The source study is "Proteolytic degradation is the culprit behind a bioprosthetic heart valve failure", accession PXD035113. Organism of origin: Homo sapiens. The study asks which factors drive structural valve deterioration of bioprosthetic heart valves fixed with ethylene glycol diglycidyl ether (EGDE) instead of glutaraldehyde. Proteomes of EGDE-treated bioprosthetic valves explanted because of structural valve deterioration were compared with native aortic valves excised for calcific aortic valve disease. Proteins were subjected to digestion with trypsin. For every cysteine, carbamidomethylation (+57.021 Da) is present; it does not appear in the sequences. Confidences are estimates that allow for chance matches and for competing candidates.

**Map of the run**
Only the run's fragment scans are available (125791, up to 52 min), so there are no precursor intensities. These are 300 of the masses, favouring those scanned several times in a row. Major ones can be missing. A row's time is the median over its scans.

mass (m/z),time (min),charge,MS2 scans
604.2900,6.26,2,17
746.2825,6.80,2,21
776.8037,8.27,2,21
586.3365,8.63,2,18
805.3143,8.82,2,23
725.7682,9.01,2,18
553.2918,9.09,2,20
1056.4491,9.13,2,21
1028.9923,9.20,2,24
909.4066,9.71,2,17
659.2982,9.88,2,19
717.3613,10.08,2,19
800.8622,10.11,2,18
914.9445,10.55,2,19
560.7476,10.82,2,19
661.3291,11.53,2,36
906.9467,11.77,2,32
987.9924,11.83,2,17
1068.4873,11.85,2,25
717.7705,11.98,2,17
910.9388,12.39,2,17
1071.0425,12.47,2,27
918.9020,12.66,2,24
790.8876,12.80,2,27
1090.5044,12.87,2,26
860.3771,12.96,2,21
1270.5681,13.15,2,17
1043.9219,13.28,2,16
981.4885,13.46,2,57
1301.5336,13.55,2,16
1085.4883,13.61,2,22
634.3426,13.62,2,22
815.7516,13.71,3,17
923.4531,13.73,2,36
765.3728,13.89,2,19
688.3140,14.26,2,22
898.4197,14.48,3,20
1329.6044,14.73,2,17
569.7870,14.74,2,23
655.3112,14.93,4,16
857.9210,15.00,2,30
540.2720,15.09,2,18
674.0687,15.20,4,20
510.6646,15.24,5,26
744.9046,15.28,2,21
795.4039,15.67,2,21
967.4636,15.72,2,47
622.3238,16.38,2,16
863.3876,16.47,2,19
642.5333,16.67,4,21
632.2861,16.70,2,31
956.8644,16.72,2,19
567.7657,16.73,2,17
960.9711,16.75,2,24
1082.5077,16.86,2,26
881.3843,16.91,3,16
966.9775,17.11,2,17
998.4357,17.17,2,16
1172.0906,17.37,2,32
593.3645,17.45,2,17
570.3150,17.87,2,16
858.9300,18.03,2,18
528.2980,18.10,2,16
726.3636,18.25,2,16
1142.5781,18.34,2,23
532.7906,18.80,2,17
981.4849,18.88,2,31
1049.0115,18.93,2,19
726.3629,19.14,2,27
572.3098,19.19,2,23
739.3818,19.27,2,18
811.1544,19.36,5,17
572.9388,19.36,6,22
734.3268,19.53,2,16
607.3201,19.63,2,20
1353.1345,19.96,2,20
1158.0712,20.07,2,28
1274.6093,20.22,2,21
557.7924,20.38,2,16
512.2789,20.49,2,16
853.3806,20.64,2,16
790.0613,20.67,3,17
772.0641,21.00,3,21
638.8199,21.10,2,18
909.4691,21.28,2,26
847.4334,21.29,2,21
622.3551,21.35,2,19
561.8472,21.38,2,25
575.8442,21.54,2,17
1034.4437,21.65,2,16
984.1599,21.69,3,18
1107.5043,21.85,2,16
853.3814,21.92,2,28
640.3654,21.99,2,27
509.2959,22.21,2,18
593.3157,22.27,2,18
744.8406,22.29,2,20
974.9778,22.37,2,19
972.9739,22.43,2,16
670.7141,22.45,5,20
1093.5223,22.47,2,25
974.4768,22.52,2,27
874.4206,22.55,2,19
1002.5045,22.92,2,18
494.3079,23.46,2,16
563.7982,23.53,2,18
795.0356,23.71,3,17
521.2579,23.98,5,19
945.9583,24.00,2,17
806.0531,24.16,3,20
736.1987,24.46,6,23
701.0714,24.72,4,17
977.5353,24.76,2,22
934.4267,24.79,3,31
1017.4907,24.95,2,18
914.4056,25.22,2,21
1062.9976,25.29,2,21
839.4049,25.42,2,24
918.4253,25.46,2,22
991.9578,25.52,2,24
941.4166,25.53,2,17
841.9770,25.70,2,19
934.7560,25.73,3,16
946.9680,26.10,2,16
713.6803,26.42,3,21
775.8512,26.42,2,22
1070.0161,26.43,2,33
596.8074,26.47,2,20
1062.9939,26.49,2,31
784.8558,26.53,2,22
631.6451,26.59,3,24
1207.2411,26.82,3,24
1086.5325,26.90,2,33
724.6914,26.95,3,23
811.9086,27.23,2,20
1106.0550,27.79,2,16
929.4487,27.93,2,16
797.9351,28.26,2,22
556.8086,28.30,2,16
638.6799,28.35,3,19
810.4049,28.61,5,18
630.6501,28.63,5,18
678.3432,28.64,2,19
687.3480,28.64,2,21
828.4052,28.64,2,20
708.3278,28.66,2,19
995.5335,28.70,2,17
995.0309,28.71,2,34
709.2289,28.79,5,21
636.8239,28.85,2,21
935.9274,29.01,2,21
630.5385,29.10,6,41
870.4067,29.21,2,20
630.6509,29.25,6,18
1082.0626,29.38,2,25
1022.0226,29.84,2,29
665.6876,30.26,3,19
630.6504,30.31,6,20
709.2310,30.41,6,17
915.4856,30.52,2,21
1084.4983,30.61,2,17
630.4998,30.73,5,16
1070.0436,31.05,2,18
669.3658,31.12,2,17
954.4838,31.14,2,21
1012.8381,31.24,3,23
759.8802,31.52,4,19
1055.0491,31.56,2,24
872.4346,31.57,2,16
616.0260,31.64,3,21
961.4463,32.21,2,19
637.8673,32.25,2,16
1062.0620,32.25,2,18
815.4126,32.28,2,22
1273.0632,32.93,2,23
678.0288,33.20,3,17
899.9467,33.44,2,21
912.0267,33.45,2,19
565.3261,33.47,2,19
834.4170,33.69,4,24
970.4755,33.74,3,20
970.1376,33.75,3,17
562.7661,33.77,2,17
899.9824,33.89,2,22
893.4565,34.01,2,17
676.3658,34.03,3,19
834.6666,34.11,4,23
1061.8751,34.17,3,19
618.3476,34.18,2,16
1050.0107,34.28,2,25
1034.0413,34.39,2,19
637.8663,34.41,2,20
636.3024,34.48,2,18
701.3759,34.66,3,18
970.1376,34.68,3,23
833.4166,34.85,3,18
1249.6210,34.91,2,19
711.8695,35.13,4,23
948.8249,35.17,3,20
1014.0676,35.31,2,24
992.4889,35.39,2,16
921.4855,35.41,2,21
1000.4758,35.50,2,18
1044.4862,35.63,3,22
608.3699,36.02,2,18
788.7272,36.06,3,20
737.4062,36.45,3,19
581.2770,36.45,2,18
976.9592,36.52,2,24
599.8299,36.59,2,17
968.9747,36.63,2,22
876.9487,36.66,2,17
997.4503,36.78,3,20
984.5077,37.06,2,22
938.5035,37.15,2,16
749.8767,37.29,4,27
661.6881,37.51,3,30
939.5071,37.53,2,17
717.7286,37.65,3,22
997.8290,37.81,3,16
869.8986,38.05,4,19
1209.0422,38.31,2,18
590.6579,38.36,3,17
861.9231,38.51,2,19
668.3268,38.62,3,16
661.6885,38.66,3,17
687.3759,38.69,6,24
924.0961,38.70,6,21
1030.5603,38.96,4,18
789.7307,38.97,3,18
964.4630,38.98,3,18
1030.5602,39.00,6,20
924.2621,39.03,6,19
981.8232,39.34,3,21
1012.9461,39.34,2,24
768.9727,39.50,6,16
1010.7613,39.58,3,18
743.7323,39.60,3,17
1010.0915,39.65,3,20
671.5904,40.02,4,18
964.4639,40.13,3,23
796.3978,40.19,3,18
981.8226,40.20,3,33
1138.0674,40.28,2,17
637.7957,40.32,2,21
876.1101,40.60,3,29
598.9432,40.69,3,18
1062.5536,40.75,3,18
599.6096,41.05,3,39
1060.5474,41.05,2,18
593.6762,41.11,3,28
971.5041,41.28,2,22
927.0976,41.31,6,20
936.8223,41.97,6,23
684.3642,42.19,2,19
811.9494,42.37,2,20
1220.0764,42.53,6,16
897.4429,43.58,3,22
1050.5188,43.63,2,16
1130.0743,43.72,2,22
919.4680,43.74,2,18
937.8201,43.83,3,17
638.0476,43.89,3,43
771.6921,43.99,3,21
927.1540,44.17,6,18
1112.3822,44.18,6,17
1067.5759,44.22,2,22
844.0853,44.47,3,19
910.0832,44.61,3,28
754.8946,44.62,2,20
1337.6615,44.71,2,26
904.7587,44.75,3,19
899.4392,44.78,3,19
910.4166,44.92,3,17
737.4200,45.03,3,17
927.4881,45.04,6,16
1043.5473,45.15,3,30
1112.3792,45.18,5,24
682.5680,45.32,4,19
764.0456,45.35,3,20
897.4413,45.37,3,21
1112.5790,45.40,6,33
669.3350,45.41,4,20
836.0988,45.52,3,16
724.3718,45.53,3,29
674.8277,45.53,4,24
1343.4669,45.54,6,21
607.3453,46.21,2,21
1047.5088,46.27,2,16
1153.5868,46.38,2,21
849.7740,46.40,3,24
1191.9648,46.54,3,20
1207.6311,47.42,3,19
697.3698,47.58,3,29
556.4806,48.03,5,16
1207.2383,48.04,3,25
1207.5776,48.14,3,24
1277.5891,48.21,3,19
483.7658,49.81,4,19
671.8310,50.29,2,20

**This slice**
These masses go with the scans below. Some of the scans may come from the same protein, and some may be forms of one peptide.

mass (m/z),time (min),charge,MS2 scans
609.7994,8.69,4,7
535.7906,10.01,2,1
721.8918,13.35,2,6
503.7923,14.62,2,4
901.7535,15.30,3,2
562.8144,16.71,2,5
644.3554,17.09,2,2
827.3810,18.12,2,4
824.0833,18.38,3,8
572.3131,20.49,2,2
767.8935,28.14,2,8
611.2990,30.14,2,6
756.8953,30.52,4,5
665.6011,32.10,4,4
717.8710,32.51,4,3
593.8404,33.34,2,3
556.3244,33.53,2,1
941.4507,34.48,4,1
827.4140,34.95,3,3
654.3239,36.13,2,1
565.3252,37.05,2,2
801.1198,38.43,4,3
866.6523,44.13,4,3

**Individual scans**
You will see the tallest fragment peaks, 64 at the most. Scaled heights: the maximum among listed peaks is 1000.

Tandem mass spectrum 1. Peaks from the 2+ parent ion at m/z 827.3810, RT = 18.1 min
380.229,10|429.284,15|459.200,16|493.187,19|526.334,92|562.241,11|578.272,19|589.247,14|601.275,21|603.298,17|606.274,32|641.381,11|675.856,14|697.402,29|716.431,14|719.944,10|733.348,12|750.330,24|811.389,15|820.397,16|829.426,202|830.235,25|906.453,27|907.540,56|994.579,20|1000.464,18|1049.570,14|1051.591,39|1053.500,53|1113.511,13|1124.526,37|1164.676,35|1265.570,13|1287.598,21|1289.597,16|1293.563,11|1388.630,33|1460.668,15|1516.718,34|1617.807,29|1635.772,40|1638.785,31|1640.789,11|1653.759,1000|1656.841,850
Peak identities: prec at 1653.76, y8 at 1053.50, y9 at 1124.53, y13 at 1516.72, y11 at 1388.63, y13-NH3^2 at 750.33, b6 at 601.28, y10 at 1287.60, a12 at 1265.57, b12 at 1293.56
Proposed sequence: HGATYAFSGTHYWR - 0.85; else anything else - 0.15
From: Hemopexin (HPX, P02790)

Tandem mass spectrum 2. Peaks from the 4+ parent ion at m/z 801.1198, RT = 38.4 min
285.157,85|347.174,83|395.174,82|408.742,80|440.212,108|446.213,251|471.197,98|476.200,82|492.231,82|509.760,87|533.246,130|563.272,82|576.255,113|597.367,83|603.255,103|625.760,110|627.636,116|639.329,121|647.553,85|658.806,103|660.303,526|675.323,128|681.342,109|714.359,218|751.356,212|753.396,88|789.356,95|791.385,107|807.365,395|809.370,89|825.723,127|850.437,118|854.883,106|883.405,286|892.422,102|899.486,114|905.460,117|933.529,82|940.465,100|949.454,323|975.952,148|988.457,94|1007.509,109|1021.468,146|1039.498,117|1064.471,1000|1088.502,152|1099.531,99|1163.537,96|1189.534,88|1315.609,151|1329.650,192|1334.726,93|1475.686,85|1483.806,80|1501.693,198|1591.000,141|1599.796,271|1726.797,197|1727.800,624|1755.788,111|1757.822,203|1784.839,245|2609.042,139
Peak identities: y9 at 1064.47, y5 at 660.30, y6 at 807.37, y8 at 949.45, b15-H2O^2 at 883.41, b12^2 at 751.36, b12 at 1501.69, b14 at 1726.80, b11 at 1315.61, b17-NH3^2 at 975.95, b16^3 at 627.64, b14-H2O^2 at 854.88, b15^2 at 892.42, y10 at 1163.54, y6-H2O at 789.36, b22-NH3^2 at 1189.53, y14 at 1475.69
Proposed sequence: DGWHSWPIAHQWPQGPSAVDAAFS[-18.0106]WEEK - 0.15; else DGWHSWPIAHQWPQGPSAVDAAFSWE[-18.0106]EK - 0.10; else DGWHSWPIAHQWPQGPSAVDAAFSWEE[-18.0106]K - 0.10; else anything else - 0.65
Positional isomers that this scan does not fully resolve.
From: Hemopexin (HPX, P02790), if the peptide is right

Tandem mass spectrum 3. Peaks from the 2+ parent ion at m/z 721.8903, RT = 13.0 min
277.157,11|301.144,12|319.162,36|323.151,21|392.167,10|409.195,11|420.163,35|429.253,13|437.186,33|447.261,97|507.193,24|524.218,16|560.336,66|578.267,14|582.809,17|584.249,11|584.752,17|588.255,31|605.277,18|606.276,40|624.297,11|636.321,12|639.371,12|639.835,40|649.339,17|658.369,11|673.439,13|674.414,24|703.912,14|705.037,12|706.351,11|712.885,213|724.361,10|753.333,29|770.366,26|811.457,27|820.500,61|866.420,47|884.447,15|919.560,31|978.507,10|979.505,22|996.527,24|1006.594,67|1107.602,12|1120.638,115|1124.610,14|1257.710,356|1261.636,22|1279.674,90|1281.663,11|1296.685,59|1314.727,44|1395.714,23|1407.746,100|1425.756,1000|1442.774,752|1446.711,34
Peak identities: prec at 1442.77, y11 at 1257.71, prec-H2O^2 at 712.89, y10 at 1120.64, y4 at 447.26, y9 at 1006.59, y5 at 560.34, y7 at 820.50, b12 at 1296.69, b8-NH3 at 866.42, y12 at 1314.73, b12-H2O^2 at 639.84, y3 at 319.16, b4-NH3 at 420.16, b4 at 437.19, y8 at 919.56, b7-NH3 at 753.33, b7 at 770.37, b5-NH3 at 507.19, b9 at 996.53, b9-NH3 at 979.51, b3 at 323.15, b6-H2O at 605.28, b11-NH3^2 at 582.81, y12-NH3^2 at 649.34, b5 at 524.22, b10 at 1124.61, y4-H2O at 429.25, b10-NH3 at 1107.60, a4 at 409.20, b9-H2O at 978.51
Proposed sequence: QGHNSVFLIKGDK - 0.99
From: Hemopexin (HPX, P02790)

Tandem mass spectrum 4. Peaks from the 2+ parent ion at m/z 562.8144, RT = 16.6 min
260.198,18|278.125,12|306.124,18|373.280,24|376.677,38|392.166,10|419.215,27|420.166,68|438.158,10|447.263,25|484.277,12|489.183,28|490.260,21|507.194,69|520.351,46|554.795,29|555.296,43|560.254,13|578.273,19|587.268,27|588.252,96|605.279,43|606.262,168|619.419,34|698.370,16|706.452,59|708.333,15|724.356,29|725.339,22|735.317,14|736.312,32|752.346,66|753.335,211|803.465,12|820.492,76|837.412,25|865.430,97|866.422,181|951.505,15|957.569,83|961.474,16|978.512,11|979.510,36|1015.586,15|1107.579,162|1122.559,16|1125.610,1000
Peak identities: -
Proposed sequence: unknown

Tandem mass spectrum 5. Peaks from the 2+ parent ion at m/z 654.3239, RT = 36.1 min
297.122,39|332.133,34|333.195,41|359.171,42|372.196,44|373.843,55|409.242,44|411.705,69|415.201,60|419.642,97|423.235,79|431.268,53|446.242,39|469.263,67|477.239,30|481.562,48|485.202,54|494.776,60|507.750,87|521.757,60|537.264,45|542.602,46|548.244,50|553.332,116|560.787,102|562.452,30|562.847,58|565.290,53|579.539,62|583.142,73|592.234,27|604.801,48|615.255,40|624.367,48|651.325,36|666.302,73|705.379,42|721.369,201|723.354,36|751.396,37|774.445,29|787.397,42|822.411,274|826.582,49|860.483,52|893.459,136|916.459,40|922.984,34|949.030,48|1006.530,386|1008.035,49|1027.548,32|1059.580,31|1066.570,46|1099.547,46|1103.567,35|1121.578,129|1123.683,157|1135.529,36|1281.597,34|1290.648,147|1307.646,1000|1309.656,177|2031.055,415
Peak identities: prec at 1307.65, y9 at 1006.53, y7 at 822.41, y6 at 721.37, y8 at 893.46, y10 at 1121.58, y7^2 at 411.71, b3 at 415.20, y10-H2O at 1103.57
Proposed sequence: WDLATGTMKER - 0.99
From: Hemopexin (HPX, P02790)

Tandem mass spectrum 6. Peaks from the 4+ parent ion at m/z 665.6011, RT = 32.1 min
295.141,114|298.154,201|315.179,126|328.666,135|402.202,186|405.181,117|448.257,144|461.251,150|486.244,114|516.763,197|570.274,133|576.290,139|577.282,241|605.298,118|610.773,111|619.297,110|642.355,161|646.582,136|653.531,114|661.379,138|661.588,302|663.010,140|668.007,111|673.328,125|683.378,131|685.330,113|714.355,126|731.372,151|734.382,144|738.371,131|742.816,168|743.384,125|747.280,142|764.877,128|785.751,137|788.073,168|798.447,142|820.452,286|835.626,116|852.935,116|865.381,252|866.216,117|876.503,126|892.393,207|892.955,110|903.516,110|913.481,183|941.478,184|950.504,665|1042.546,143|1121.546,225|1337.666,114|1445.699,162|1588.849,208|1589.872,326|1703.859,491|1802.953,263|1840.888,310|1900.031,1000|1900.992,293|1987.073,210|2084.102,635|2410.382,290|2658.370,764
Peak identities: y17 at 1900.03, y17^2 at 950.50, y19 at 2084.10, y15 at 1703.86, y16 at 1802.95, y18 at 1987.07, y14 at 1588.85, b2-NH3 at 298.15, y19^2 at 1042.55, y18^3 at 663.01, b4 at 576.29, b5-NH3^2 at 328.67, b2 at 315.18
Proposed sequence: WKNFPSPVDAAFRQGHN[+0.9840]SVFLIK - 0.50; else WKNFPSPVDAAFRQ[+0.9840]GHNSVFLIK - 0.20; else anything else - 0.30
Positional isomers that this scan does not fully resolve.
From: Hemopexin (HPX, P02790), if the peptide is right

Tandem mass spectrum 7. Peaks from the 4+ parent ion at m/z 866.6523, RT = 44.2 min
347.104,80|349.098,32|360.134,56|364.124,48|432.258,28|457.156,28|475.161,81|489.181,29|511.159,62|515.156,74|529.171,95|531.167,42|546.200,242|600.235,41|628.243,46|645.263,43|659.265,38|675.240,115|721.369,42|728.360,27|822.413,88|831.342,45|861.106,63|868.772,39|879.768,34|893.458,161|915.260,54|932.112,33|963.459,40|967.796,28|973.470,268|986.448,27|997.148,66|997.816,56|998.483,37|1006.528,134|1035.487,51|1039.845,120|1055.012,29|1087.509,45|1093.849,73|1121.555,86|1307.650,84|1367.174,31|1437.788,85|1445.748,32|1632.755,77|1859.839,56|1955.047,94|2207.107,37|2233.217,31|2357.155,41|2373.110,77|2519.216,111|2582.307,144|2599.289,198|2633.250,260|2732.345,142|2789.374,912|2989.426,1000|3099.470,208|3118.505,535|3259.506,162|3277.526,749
Relative to scan 5, this peptide measures about 2155.95 Da heavier. Shared peaks include that scan's y6, y7, y8, y9 and y10.
Peak identities: y25 at 2989.43, y23 at 2789.37, y27 at 3277.53, y24^3 at 973.47, y21 at 2633.25, b5 at 546.20, y26-H2O at 3099.47, y27-H2O at 3259.51, y8 at 893.46, y22 at 2732.35, y9 at 1006.53, y26^3 at 1039.85, b6 at 675.24, b5-NH3 at 529.17, y7 at 822.41, y10 at 1121.56, y11 at 1307.65, b4 at 475.16, b3 at 347.10, y19 at 2373.11, y25^3 at 997.15, int(CQA) at 360.13, b8 at 831.34, y6 at 721.37, y15^2 at 963.46, b4-H2O at 457.16, y3 at 432.26
Proposed sequence: GECQAEGVLFFQGDREWFWDLATGTMKER - 0.99
From: Hemopexin (HPX, P02790)

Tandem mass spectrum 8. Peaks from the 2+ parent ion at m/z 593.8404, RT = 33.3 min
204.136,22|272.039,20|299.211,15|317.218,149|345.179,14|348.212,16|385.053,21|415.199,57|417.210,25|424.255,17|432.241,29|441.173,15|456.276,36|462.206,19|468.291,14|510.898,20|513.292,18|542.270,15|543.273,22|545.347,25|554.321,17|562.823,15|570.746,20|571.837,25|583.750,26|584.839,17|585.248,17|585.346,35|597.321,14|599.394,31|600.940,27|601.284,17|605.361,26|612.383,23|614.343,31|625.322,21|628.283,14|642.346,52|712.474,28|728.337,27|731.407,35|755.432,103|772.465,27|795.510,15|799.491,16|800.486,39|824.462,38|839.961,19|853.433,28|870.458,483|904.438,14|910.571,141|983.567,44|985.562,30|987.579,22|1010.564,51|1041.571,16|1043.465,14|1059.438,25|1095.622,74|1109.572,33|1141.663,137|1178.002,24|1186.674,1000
Peak identities: -
Proposed sequence: no peptide assigned

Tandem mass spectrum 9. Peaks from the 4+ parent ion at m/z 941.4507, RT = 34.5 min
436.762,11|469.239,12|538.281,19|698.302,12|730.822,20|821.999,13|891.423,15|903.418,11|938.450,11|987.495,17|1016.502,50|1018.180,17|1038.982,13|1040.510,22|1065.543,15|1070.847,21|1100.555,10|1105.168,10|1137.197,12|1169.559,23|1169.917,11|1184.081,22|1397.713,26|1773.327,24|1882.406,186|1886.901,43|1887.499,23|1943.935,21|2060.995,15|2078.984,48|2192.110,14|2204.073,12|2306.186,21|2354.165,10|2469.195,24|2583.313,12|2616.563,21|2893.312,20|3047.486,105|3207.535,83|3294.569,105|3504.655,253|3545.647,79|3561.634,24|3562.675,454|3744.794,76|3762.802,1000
Peak identities: prec at 3762.80, y33 at 3562.68, y30 at 3294.57, y28 at 3047.49, y29 at 3207.54, b33 at 3545.65, y28^3 at 1016.50, y18 at 2078.98, b33^2 at 1773.33, y27^3 at 987.50, y18-H2O at 2061.00, y33^4 at 891.42, y19 at 2192.11, b5 at 469.24, b7-H2O at 698.30, y8^2 at 436.76
Proposed sequence: SLGPNSCSAN[-17.0265]GPGLYLIHGPNLYCYSDVEKLNAAK - 0.30; else anything else - 0.70
From: Hemopexin (HPX, P02790), if the peptide is right

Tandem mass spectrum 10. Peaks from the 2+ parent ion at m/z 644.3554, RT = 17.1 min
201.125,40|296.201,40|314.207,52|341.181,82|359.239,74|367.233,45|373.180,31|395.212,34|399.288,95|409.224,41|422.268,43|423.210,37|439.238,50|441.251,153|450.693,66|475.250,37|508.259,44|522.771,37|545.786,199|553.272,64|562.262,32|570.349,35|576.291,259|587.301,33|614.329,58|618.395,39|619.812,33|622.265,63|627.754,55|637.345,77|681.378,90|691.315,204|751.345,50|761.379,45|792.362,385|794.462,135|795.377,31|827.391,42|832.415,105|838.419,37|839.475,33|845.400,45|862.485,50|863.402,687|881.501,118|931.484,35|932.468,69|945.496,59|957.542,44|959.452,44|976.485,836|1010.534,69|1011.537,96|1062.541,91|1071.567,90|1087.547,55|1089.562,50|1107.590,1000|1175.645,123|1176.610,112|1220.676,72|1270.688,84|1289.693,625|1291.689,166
Peak identities: b8^2 at 441.25, b8 at 881.50, y7 at 832.42, b9 at 1010.53, y6 at 761.38, y8 at 931.48
Proposed sequence: EVKVAKPEEMK - 0.30; else anything else - 0.70
From: LINE-1 type transposase domain-containing protein 1 (L1TD1, Q5T7N2), if the peptide is right

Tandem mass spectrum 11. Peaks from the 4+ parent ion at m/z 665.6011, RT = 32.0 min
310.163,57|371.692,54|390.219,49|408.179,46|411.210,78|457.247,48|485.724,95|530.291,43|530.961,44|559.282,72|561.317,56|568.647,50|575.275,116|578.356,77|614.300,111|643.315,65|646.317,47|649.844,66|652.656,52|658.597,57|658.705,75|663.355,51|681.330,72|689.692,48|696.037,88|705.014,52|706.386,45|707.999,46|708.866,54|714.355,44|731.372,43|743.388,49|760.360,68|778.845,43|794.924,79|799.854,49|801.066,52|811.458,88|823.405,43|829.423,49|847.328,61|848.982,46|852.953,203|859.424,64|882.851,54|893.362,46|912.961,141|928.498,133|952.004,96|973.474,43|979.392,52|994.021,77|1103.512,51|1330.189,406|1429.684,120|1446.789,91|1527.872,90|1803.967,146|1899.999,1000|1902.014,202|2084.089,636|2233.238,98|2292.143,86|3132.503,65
Peak identities: y17 at 1900.00, y19 at 2084.09, prec^2 at 1330.19, y12 at 1446.79, y14^2 at 794.92, b3-H2O at 411.21, y18^2 at 994.02, b6-H2O^2 at 371.69, y14^3 at 530.29, b14^2 at 823.41
Proposed sequence: WKNFPSPVDAAFRQ[+0.9840]GHNSVFLIK - 0.15; else WKNFPSPVDAAFRQGHN[+0.9840]SVFLIK - 0.15; else anything else - 0.70
Positional isomers that this scan does not fully resolve.
From: Hemopexin (HPX, P02790), if the peptide is right

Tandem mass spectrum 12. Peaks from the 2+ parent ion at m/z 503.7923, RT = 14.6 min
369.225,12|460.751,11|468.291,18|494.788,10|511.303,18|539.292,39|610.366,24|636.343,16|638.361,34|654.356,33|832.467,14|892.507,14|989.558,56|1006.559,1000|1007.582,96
Peak identities: b5 at 539.29, b6 at 638.36, y6 at 654.36, a6 at 610.37, y4 at 468.29, y6-H2O at 636.34, y8-NH3 at 892.51, b8 at 832.47, y3 at 369.23, prec-H2O^2 at 494.79
Proposed sequence: PVRGEVPPR - 0.90
From: Hemopexin (HPX, P02790)

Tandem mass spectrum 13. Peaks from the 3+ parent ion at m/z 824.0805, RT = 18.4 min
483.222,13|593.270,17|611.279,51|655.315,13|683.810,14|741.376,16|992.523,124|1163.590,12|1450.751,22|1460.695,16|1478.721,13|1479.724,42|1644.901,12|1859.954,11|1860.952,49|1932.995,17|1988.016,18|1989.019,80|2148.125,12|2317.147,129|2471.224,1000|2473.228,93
Peak identities: y10 at 992.52, b8 at 611.28, y21 at 1988.02, b8-H2O at 593.27, b17-H2O at 1460.70, b17 at 1478.72, b6 at 483.22, y19 at 1859.95
Proposed sequence: GPP[+15.9949]GSAGAP[+15.9949]GKDGLNGLP[+15.9949]GP[+15.9949]IGPP[+15.9949]GPR - 0.10; else GPP[+15.9949]GSAGAP[+15.9949]GKDGLNGLP[+15.9949]GPIGP[+15.9949]P[+15.9949]GPR - 0.10; else GPP[+15.9949]GSAGAP[+15.9949]GKDGLNGLP[+15.9949]GPIGPP[+15.9949]GP[+15.9949]R - 0.10; else anything else - 0.70
Positional isomers that this scan does not fully resolve.
From: Collagen alpha-1(I) chain (COL1A1, P02452), if the peptide is right

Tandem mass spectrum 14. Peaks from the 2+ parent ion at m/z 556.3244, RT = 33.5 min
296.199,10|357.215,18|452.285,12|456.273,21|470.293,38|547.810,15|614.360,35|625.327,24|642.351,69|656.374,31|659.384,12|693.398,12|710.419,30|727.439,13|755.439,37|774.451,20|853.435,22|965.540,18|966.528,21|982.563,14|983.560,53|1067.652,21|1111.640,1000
Peak identities: prec at 1111.64, b4 at 642.35, y4 at 470.29, b5 at 755.44, a4 at 614.36, y5 at 656.37, b4-NH3 at 625.33, b3 at 456.27, b7 at 965.54, y3 at 357.22, prec-NH3^2 at 547.81, a5 at 727.44, y4-H2O at 452.29
Proposed sequence: RLWWLD[-18.0106]LK - 0.30; else anything else - 0.70
From: Hemopexin (HPX, P02790), if the peptide is right

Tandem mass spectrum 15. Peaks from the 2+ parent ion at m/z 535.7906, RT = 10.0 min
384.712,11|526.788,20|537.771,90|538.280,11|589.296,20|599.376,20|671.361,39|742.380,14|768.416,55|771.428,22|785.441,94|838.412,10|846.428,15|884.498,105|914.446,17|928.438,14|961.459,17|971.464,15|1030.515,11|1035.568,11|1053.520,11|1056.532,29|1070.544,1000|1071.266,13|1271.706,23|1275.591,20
Peak identities: y7 at 884.50, y6 at 785.44, y6-NH3 at 768.42, y5-NH3 at 671.36, prec-H2O^2 at 526.79, y6-NH3^2 at 384.71
Proposed sequence: GEVPPRYPR - 0.90
From: Hemopexin (HPX, P02790)

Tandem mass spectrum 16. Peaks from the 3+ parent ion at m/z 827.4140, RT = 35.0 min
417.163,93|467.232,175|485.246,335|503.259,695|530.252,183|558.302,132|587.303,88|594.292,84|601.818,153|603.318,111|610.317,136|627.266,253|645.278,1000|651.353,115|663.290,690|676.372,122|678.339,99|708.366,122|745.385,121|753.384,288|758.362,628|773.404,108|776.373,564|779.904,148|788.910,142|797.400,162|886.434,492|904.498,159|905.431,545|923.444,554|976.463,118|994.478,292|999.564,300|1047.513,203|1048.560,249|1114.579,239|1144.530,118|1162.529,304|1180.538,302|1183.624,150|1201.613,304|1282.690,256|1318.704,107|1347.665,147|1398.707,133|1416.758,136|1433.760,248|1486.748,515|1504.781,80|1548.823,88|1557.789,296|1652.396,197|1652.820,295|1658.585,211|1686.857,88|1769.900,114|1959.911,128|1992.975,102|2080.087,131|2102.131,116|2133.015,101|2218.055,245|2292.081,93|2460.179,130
Peak identities: -
Proposed sequence: no confident match

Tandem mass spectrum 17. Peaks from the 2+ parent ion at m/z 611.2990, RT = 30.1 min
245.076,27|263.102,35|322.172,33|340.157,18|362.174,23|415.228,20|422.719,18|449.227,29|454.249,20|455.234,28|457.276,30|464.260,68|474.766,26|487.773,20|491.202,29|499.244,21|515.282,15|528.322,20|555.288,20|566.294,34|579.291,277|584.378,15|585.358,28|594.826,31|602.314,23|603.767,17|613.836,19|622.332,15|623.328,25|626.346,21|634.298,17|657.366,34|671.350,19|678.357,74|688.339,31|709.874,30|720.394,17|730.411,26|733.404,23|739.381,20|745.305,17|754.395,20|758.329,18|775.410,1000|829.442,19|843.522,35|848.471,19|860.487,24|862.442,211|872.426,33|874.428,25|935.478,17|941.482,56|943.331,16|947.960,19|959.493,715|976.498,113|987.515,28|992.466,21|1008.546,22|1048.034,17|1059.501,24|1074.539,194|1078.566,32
Peak identities: y7 at 775.41, y9 at 959.49, y5 at 579.29, y8 at 862.44, y6 at 678.36, y4 at 464.26, y9-H2O at 941.48, b2 at 263.10, b7 at 758.33, y8-H2O^2 at 422.72
Proposed sequence: N[+0.9840]FPSPVDAAFR - 0.90
From: Hemopexin (HPX, P02790)

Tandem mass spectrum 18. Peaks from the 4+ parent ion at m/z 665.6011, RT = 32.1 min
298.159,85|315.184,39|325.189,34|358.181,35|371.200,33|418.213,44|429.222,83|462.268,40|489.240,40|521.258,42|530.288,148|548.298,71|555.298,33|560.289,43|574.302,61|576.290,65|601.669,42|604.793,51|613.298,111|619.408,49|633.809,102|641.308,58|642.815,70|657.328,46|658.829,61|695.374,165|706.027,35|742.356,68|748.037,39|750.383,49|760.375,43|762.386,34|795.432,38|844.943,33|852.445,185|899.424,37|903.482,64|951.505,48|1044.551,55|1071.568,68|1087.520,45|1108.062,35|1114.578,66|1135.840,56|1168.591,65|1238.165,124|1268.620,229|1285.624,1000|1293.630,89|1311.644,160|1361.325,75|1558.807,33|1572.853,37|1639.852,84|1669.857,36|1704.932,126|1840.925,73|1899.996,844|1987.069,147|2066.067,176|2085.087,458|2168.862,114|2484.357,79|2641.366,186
Peak identities: y17 at 1900.00, y15^2 at 852.45, y19-H2O at 2066.07, y19^3 at 695.37, y14^3 at 530.29, b3 at 429.22, a4 at 548.30, b6-H2O at 742.36, b4 at 576.29, y5 at 619.41, b6 at 760.38, b2 at 315.18
Proposed sequence: WKNFPSPVDAAFRQGHN[+0.9840]SVFLIK - 0.50; else WKNFPSPVDAAFRQ[+0.9840]GHNSVFLIK - 0.25; else anything else - 0.25
Positional isomers that this scan does not fully resolve.
From: Hemopexin (HPX, P02790), if the peptide is right

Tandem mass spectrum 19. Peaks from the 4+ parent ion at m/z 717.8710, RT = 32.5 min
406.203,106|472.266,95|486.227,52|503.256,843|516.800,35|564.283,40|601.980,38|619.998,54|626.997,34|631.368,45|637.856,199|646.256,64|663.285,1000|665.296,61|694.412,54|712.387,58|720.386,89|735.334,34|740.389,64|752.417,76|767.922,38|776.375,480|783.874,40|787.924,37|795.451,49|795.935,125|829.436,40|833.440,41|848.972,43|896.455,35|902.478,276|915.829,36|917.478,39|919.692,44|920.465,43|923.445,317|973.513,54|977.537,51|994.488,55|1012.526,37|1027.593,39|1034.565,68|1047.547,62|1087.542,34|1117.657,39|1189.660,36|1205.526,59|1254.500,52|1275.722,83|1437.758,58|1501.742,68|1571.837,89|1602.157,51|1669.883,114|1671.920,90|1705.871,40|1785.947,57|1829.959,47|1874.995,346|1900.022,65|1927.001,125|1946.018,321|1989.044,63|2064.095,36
Peak identities: y6 at 663.29, y5 at 503.26, y7 at 776.38, b18 at 1875.00, b19 at 1946.02, y8 at 923.45, b17^2 at 902.48, b12^2 at 637.86, y4 at 406.20, b15-H2O at 1571.84, y6-NH3 at 646.26, b7-NH3 at 740.39, b17-H2O at 1785.95, y9 at 994.49, b19^2 at 973.51, y5-NH3 at 486.23, b17^3 at 601.98
Proposed sequence: LEKEVGTPHGIILDSVDAAFICPGSSR - 0.90
From: Hemopexin (HPX, P02790)

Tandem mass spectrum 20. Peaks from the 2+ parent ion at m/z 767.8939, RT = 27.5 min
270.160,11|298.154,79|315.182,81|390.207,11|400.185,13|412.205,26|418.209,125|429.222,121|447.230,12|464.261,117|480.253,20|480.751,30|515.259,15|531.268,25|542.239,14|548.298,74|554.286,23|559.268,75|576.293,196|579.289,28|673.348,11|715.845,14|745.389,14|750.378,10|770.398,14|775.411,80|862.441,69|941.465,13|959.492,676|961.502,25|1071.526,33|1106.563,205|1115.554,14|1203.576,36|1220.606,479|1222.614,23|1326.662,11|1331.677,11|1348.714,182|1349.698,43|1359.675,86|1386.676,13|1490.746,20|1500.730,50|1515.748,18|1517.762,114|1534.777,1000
Against scan 17, the neutral mass is about 313.19 Da heavier. The peaks in common include that scan's y4, y5, y7, y8 and y9. Moved by the same mass: scan 17's b2 to 576.29 (b4 here), b7 to 1071.53 (b9 here).
Peak identities: prec at 1534.78, y9 at 959.49, y11 at 1220.61, y10 at 1106.56, b4 at 576.29, b3 at 429.22, y4 at 464.26, b2 at 315.18, y7 at 775.41, b2-NH3 at 298.15, b4-NH3 at 559.27, a4 at 548.30, y8 at 862.44, y11-NH3 at 1203.58, b9 at 1071.53, y5 at 579.29, y9^2 at 480.25, y12-NH3 at 1331.68, b5 at 673.35
Proposed sequence: WKNFPSPVDAAFR - 0.99
From: Hemopexin (HPX, P02790)

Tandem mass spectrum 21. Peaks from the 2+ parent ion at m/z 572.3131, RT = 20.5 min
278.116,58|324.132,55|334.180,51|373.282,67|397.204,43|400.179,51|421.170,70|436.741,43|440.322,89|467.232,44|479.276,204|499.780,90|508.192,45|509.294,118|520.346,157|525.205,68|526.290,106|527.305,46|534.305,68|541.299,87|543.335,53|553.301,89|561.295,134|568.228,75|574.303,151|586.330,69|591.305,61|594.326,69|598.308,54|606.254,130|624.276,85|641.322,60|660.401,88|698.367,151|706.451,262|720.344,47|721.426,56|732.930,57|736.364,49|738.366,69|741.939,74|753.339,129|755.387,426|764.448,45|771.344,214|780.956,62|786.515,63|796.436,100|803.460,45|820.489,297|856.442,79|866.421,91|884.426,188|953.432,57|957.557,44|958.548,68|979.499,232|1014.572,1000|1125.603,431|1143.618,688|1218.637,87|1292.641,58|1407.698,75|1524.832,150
Peak identities: y9 at 1014.57, prec at 1143.62, y7 at 820.49, y6 at 706.45, b9-H2O at 979.50, b7 at 771.34, y8^2 at 479.28, b8 at 884.43, y4 at 520.35, b6-H2O at 606.25, b7-H2O at 753.34, b8-H2O at 866.42, b6 at 624.28, b5 at 525.21, y3 at 373.28, b3 at 324.13, y7-NH3 at 803.46, y8 at 957.56
Proposed sequence: Q[+0.9840]GHNSVFLIK - 0.99
From: Hemopexin (HPX, P02790)

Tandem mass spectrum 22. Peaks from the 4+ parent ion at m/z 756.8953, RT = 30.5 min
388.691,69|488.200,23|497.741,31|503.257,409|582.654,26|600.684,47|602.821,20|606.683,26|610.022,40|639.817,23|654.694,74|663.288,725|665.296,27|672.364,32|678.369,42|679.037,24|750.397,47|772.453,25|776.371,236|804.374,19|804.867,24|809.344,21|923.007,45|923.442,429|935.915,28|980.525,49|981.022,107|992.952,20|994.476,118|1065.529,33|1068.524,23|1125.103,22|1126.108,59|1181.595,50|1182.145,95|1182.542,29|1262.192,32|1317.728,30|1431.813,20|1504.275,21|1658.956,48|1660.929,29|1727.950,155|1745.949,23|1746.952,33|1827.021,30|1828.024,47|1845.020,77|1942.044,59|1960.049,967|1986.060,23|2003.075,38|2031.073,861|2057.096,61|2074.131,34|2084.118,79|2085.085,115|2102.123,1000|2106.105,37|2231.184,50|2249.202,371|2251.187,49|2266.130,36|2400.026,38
Relative to scan 19, this peptide measures about 156.10 Da heavier. The peaks in common include scan 19's y5, y6, y7, y8 and y9. Shifted by that mass, divided by the ion's charge: scan 19's b17^2 to 980.53 (b18^2 here), b18 to 2031.07 (b19 here), b19 to 2102.12 (b20 here).
Peak identities: b20 at 2102.12, b18 at 1960.05, b19 at 2031.07, y6 at 663.29, y8 at 923.44, y5 at 503.26, b21 at 2249.20, y7 at 776.37, b16-H2O at 1727.95, y9 at 994.48, b20-NH3 at 2085.09, b18^2 M+1 at 981.02, b20-H2O at 2084.12, b17 at 1845.02, y7^2 at 388.69, b18-H2O at 1942.04, b21-H2O at 2231.18, b18^2 at 980.53, b17-NH3 at 1828.02, b21^3 at 750.40, b17^2 at 923.01, a20 at 2074.13, y10 at 1065.53, b16 M+1 at 1746.95, y9^2 at 497.74, b12 at 1317.73, b17-H2O at 1827.02, b16^3 at 582.65, b14^2 at 772.45, b16 at 1745.95, b21^2 at 1125.10, b11^2 at 602.82
Proposed sequence: RLEKEVGTPHGIILDSVDAAFICPGSSR - 0.90
From: Hemopexin (HPX, P02790)

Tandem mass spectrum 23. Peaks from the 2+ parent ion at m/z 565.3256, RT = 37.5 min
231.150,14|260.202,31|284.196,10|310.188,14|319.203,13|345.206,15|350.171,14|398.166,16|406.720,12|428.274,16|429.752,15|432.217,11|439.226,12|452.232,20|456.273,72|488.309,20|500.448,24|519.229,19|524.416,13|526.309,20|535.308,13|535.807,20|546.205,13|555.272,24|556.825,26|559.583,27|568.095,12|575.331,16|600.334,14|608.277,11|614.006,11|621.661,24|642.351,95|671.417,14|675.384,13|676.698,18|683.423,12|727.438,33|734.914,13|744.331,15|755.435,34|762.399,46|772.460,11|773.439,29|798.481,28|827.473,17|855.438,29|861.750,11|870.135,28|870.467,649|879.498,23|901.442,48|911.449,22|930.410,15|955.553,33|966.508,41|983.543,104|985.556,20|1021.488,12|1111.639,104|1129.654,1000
Peak identities: prec at 1129.65, b6 at 870.47, b7 at 983.54, b4 at 642.35, b3 at 456.27, b7-NH3 at 966.51, b5 at 755.44, a5 at 727.44, y7-H2O at 955.55, y2 at 260.20, prec-NH3^2 at 556.83, y4 at 488.31, a3 at 428.27
Proposed sequence: RLWWLDLK - 0.90
From: Hemopexin (HPX, P02790)

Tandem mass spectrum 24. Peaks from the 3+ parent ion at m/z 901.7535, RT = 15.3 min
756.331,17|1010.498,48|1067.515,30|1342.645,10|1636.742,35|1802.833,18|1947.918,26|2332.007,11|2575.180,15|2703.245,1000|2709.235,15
Peak identities: prec at 2703.25, y11 at 1010.50, b18 at 1636.74, y12 at 1067.52, y22 at 1947.92, b8 at 756.33, y28 at 2575.18, b26 at 2332.01, y15 at 1342.65
Proposed sequence: GAP[+15.9949]GDRGEP[+15.9949]GPP[+15.9949]GPAGFAGPP[+15.9949]GADGQPGAK - 0.15; else GAP[+15.9949]GDRGEP[+15.9949]GPP[+15.9949]GPAGFAGPPGADGQP[+15.9949]GAK - 0.15; else anything else - 0.70
Positional isomers that this scan does not fully resolve.
From: Collagen alpha-1(I) chain (COL1A1, P02452), if the peptide is right

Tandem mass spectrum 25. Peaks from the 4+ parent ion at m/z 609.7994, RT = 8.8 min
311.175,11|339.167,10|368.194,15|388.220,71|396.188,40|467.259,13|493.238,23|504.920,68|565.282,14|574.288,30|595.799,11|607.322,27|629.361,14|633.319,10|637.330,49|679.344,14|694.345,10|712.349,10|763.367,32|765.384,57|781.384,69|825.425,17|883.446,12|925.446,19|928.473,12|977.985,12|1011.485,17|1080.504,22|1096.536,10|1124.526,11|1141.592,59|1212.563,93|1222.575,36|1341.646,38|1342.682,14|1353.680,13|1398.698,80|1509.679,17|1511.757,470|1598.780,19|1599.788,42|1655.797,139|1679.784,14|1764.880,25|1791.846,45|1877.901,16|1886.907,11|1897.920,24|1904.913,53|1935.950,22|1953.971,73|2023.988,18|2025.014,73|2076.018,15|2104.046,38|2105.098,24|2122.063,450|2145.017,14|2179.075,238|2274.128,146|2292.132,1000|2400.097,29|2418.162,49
Peak identities: y25 at 2292.13, y16 at 1511.76, y23 at 2122.06, y24 at 2179.08, y25-H2O at 2274.13, y18 at 1655.80, y15 at 1398.70, y21 at 1953.97, y22 at 2025.01, y4 at 388.22, b9 at 781.38, y12 at 1141.59, int(P[+15.9949]GPAG) at 396.19, y23-H2O at 2104.05, b9-H2O at 763.37, y21-H2O at 1935.95, b11 at 925.45, y17 at 1598.78, b24-NH3 at 2145.02, y7 at 629.36, int(PAGP[+15.9949]K) at 467.26, y19-H2O^2 at 883.45, y10 at 928.47, int(P[+15.9949]GPA) at 339.17
Proposed sequence: GSP[+15.9949]GPAGP[+15.9949]KGSP[+15.9949]GEAGRP[+15.9949]GEAGLP[+15.9949]GAK - 0.60; else GSP[+15.9949]GP[+15.9949]AGPKGSP[+15.9949]GEAGRP[+15.9949]GEAGLP[+15.9949]GAK - 0.10; else anything else - 0.30
Positional isomers that this scan does not fully resolve.
From: Collagen alpha-1(I) chain (COL1A1, P02452), if the peptide is right

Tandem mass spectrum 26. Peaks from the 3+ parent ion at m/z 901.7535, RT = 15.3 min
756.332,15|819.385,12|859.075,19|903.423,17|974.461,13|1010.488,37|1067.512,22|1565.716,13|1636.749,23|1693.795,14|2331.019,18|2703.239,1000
Peak identities: prec at 2703.24, y11 at 1010.49, b18 at 1636.75, y12 at 1067.51, b8 at 756.33, b17 at 1565.72, y22^2 at 974.46
Proposed sequence: GAP[+15.9949]GDRGEP[+15.9949]GPP[+15.9949]GPAGFAGPPGADGQP[+15.9949]GAK - 0.15; else GAP[+15.9949]GDRGEP[+15.9949]GPP[+15.9949]GPAGFAGPP[+15.9949]GADGQPGAK - 0.15; else anything else - 0.70
Positional isomers that this scan does not fully resolve.
From: Collagen alpha-1(I) chain (COL1A1, P02452), if the peptide is right

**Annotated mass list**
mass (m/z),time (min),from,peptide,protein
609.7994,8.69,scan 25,GSP[+15.9949]GPAGP[+15.9949]KGSP[+15.9949]GEAGRP[+15.9949]GEAGLP[+15.9949]GAK (uncertain),"COL1A1, if the peptide is right"
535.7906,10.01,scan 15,GEVPPRYPR,HPX
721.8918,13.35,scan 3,QGHNSVFLIKGDK,HPX
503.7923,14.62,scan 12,PVRGEVPPR,HPX
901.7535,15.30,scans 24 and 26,GAP[+15.9949]GDRGEP[+15.9949]GPP[+15.9949]GPAGFAGPP[+15.9949]GADGQPGAK (only a guess),"COL1A1, if the peptide is right"
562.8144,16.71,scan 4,unknown,-
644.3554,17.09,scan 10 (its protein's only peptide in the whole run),EVKVAKPEEMK (only a guess),"L1TD1, if the peptide is right (rests on one peptide)"
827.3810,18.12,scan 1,HGATYAFSGTHYWR,HPX
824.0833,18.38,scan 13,GPP[+15.9949]GSAGAP[+15.9949]GKDGLNGLP[+15.9949]GP[+15.9949]IGPP[+15.9949]GPR (only a guess),"COL1A1, if the peptide is right"
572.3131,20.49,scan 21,Q[+0.9840]GHNSVFLIK,HPX
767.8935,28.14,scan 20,WKNFPSPVDAAFR,HPX
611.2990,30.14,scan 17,N[+0.9840]FPSPVDAAFR,HPX
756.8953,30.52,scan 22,RLEKEVGTPHGIILDSVDAAFICPGSSR,HPX
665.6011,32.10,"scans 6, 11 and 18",WKNFPSPVDAAFRQGHN[+0.9840]SVFLIK (uncertain),"HPX, if the peptide is right"
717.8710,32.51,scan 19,LEKEVGTPHGIILDSVDAAFICPGSSR,HPX
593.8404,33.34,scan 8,unknown,-
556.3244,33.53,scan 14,RLWWLD[-18.0106]LK (only a guess),"HPX, if the peptide is right"
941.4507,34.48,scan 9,SLGPNSCSAN[-17.0265]GPGLYLIHGPNLYCYSDVEKLNAAK (only a guess),"HPX, if the peptide is right"
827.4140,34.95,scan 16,unknown,-
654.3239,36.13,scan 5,WDLATGTMKER,HPX
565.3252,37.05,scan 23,RLWWLDLK,HPX
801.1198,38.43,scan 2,DGWHSWPIAHQWPQGPSAVDAAFS[-18.0106]WEEK (only a guess),"HPX, if the peptide is right"
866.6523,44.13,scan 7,GECQAEGVLFFQGDREWFWDLATGTMKER,HPX

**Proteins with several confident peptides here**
- Scans 1, 3, 5, 7, 12, 15, 17, 19, 20, 21, 22 and 23: 12 peptides of Hemopexin (HPX, P02790). These scans cover residues 90-115, 152-180, 211-222, 271-284, 344-371 and 379-386 of its 462 residues. Scans 2, 6, 9, 11, 14 and 18 may belong here too.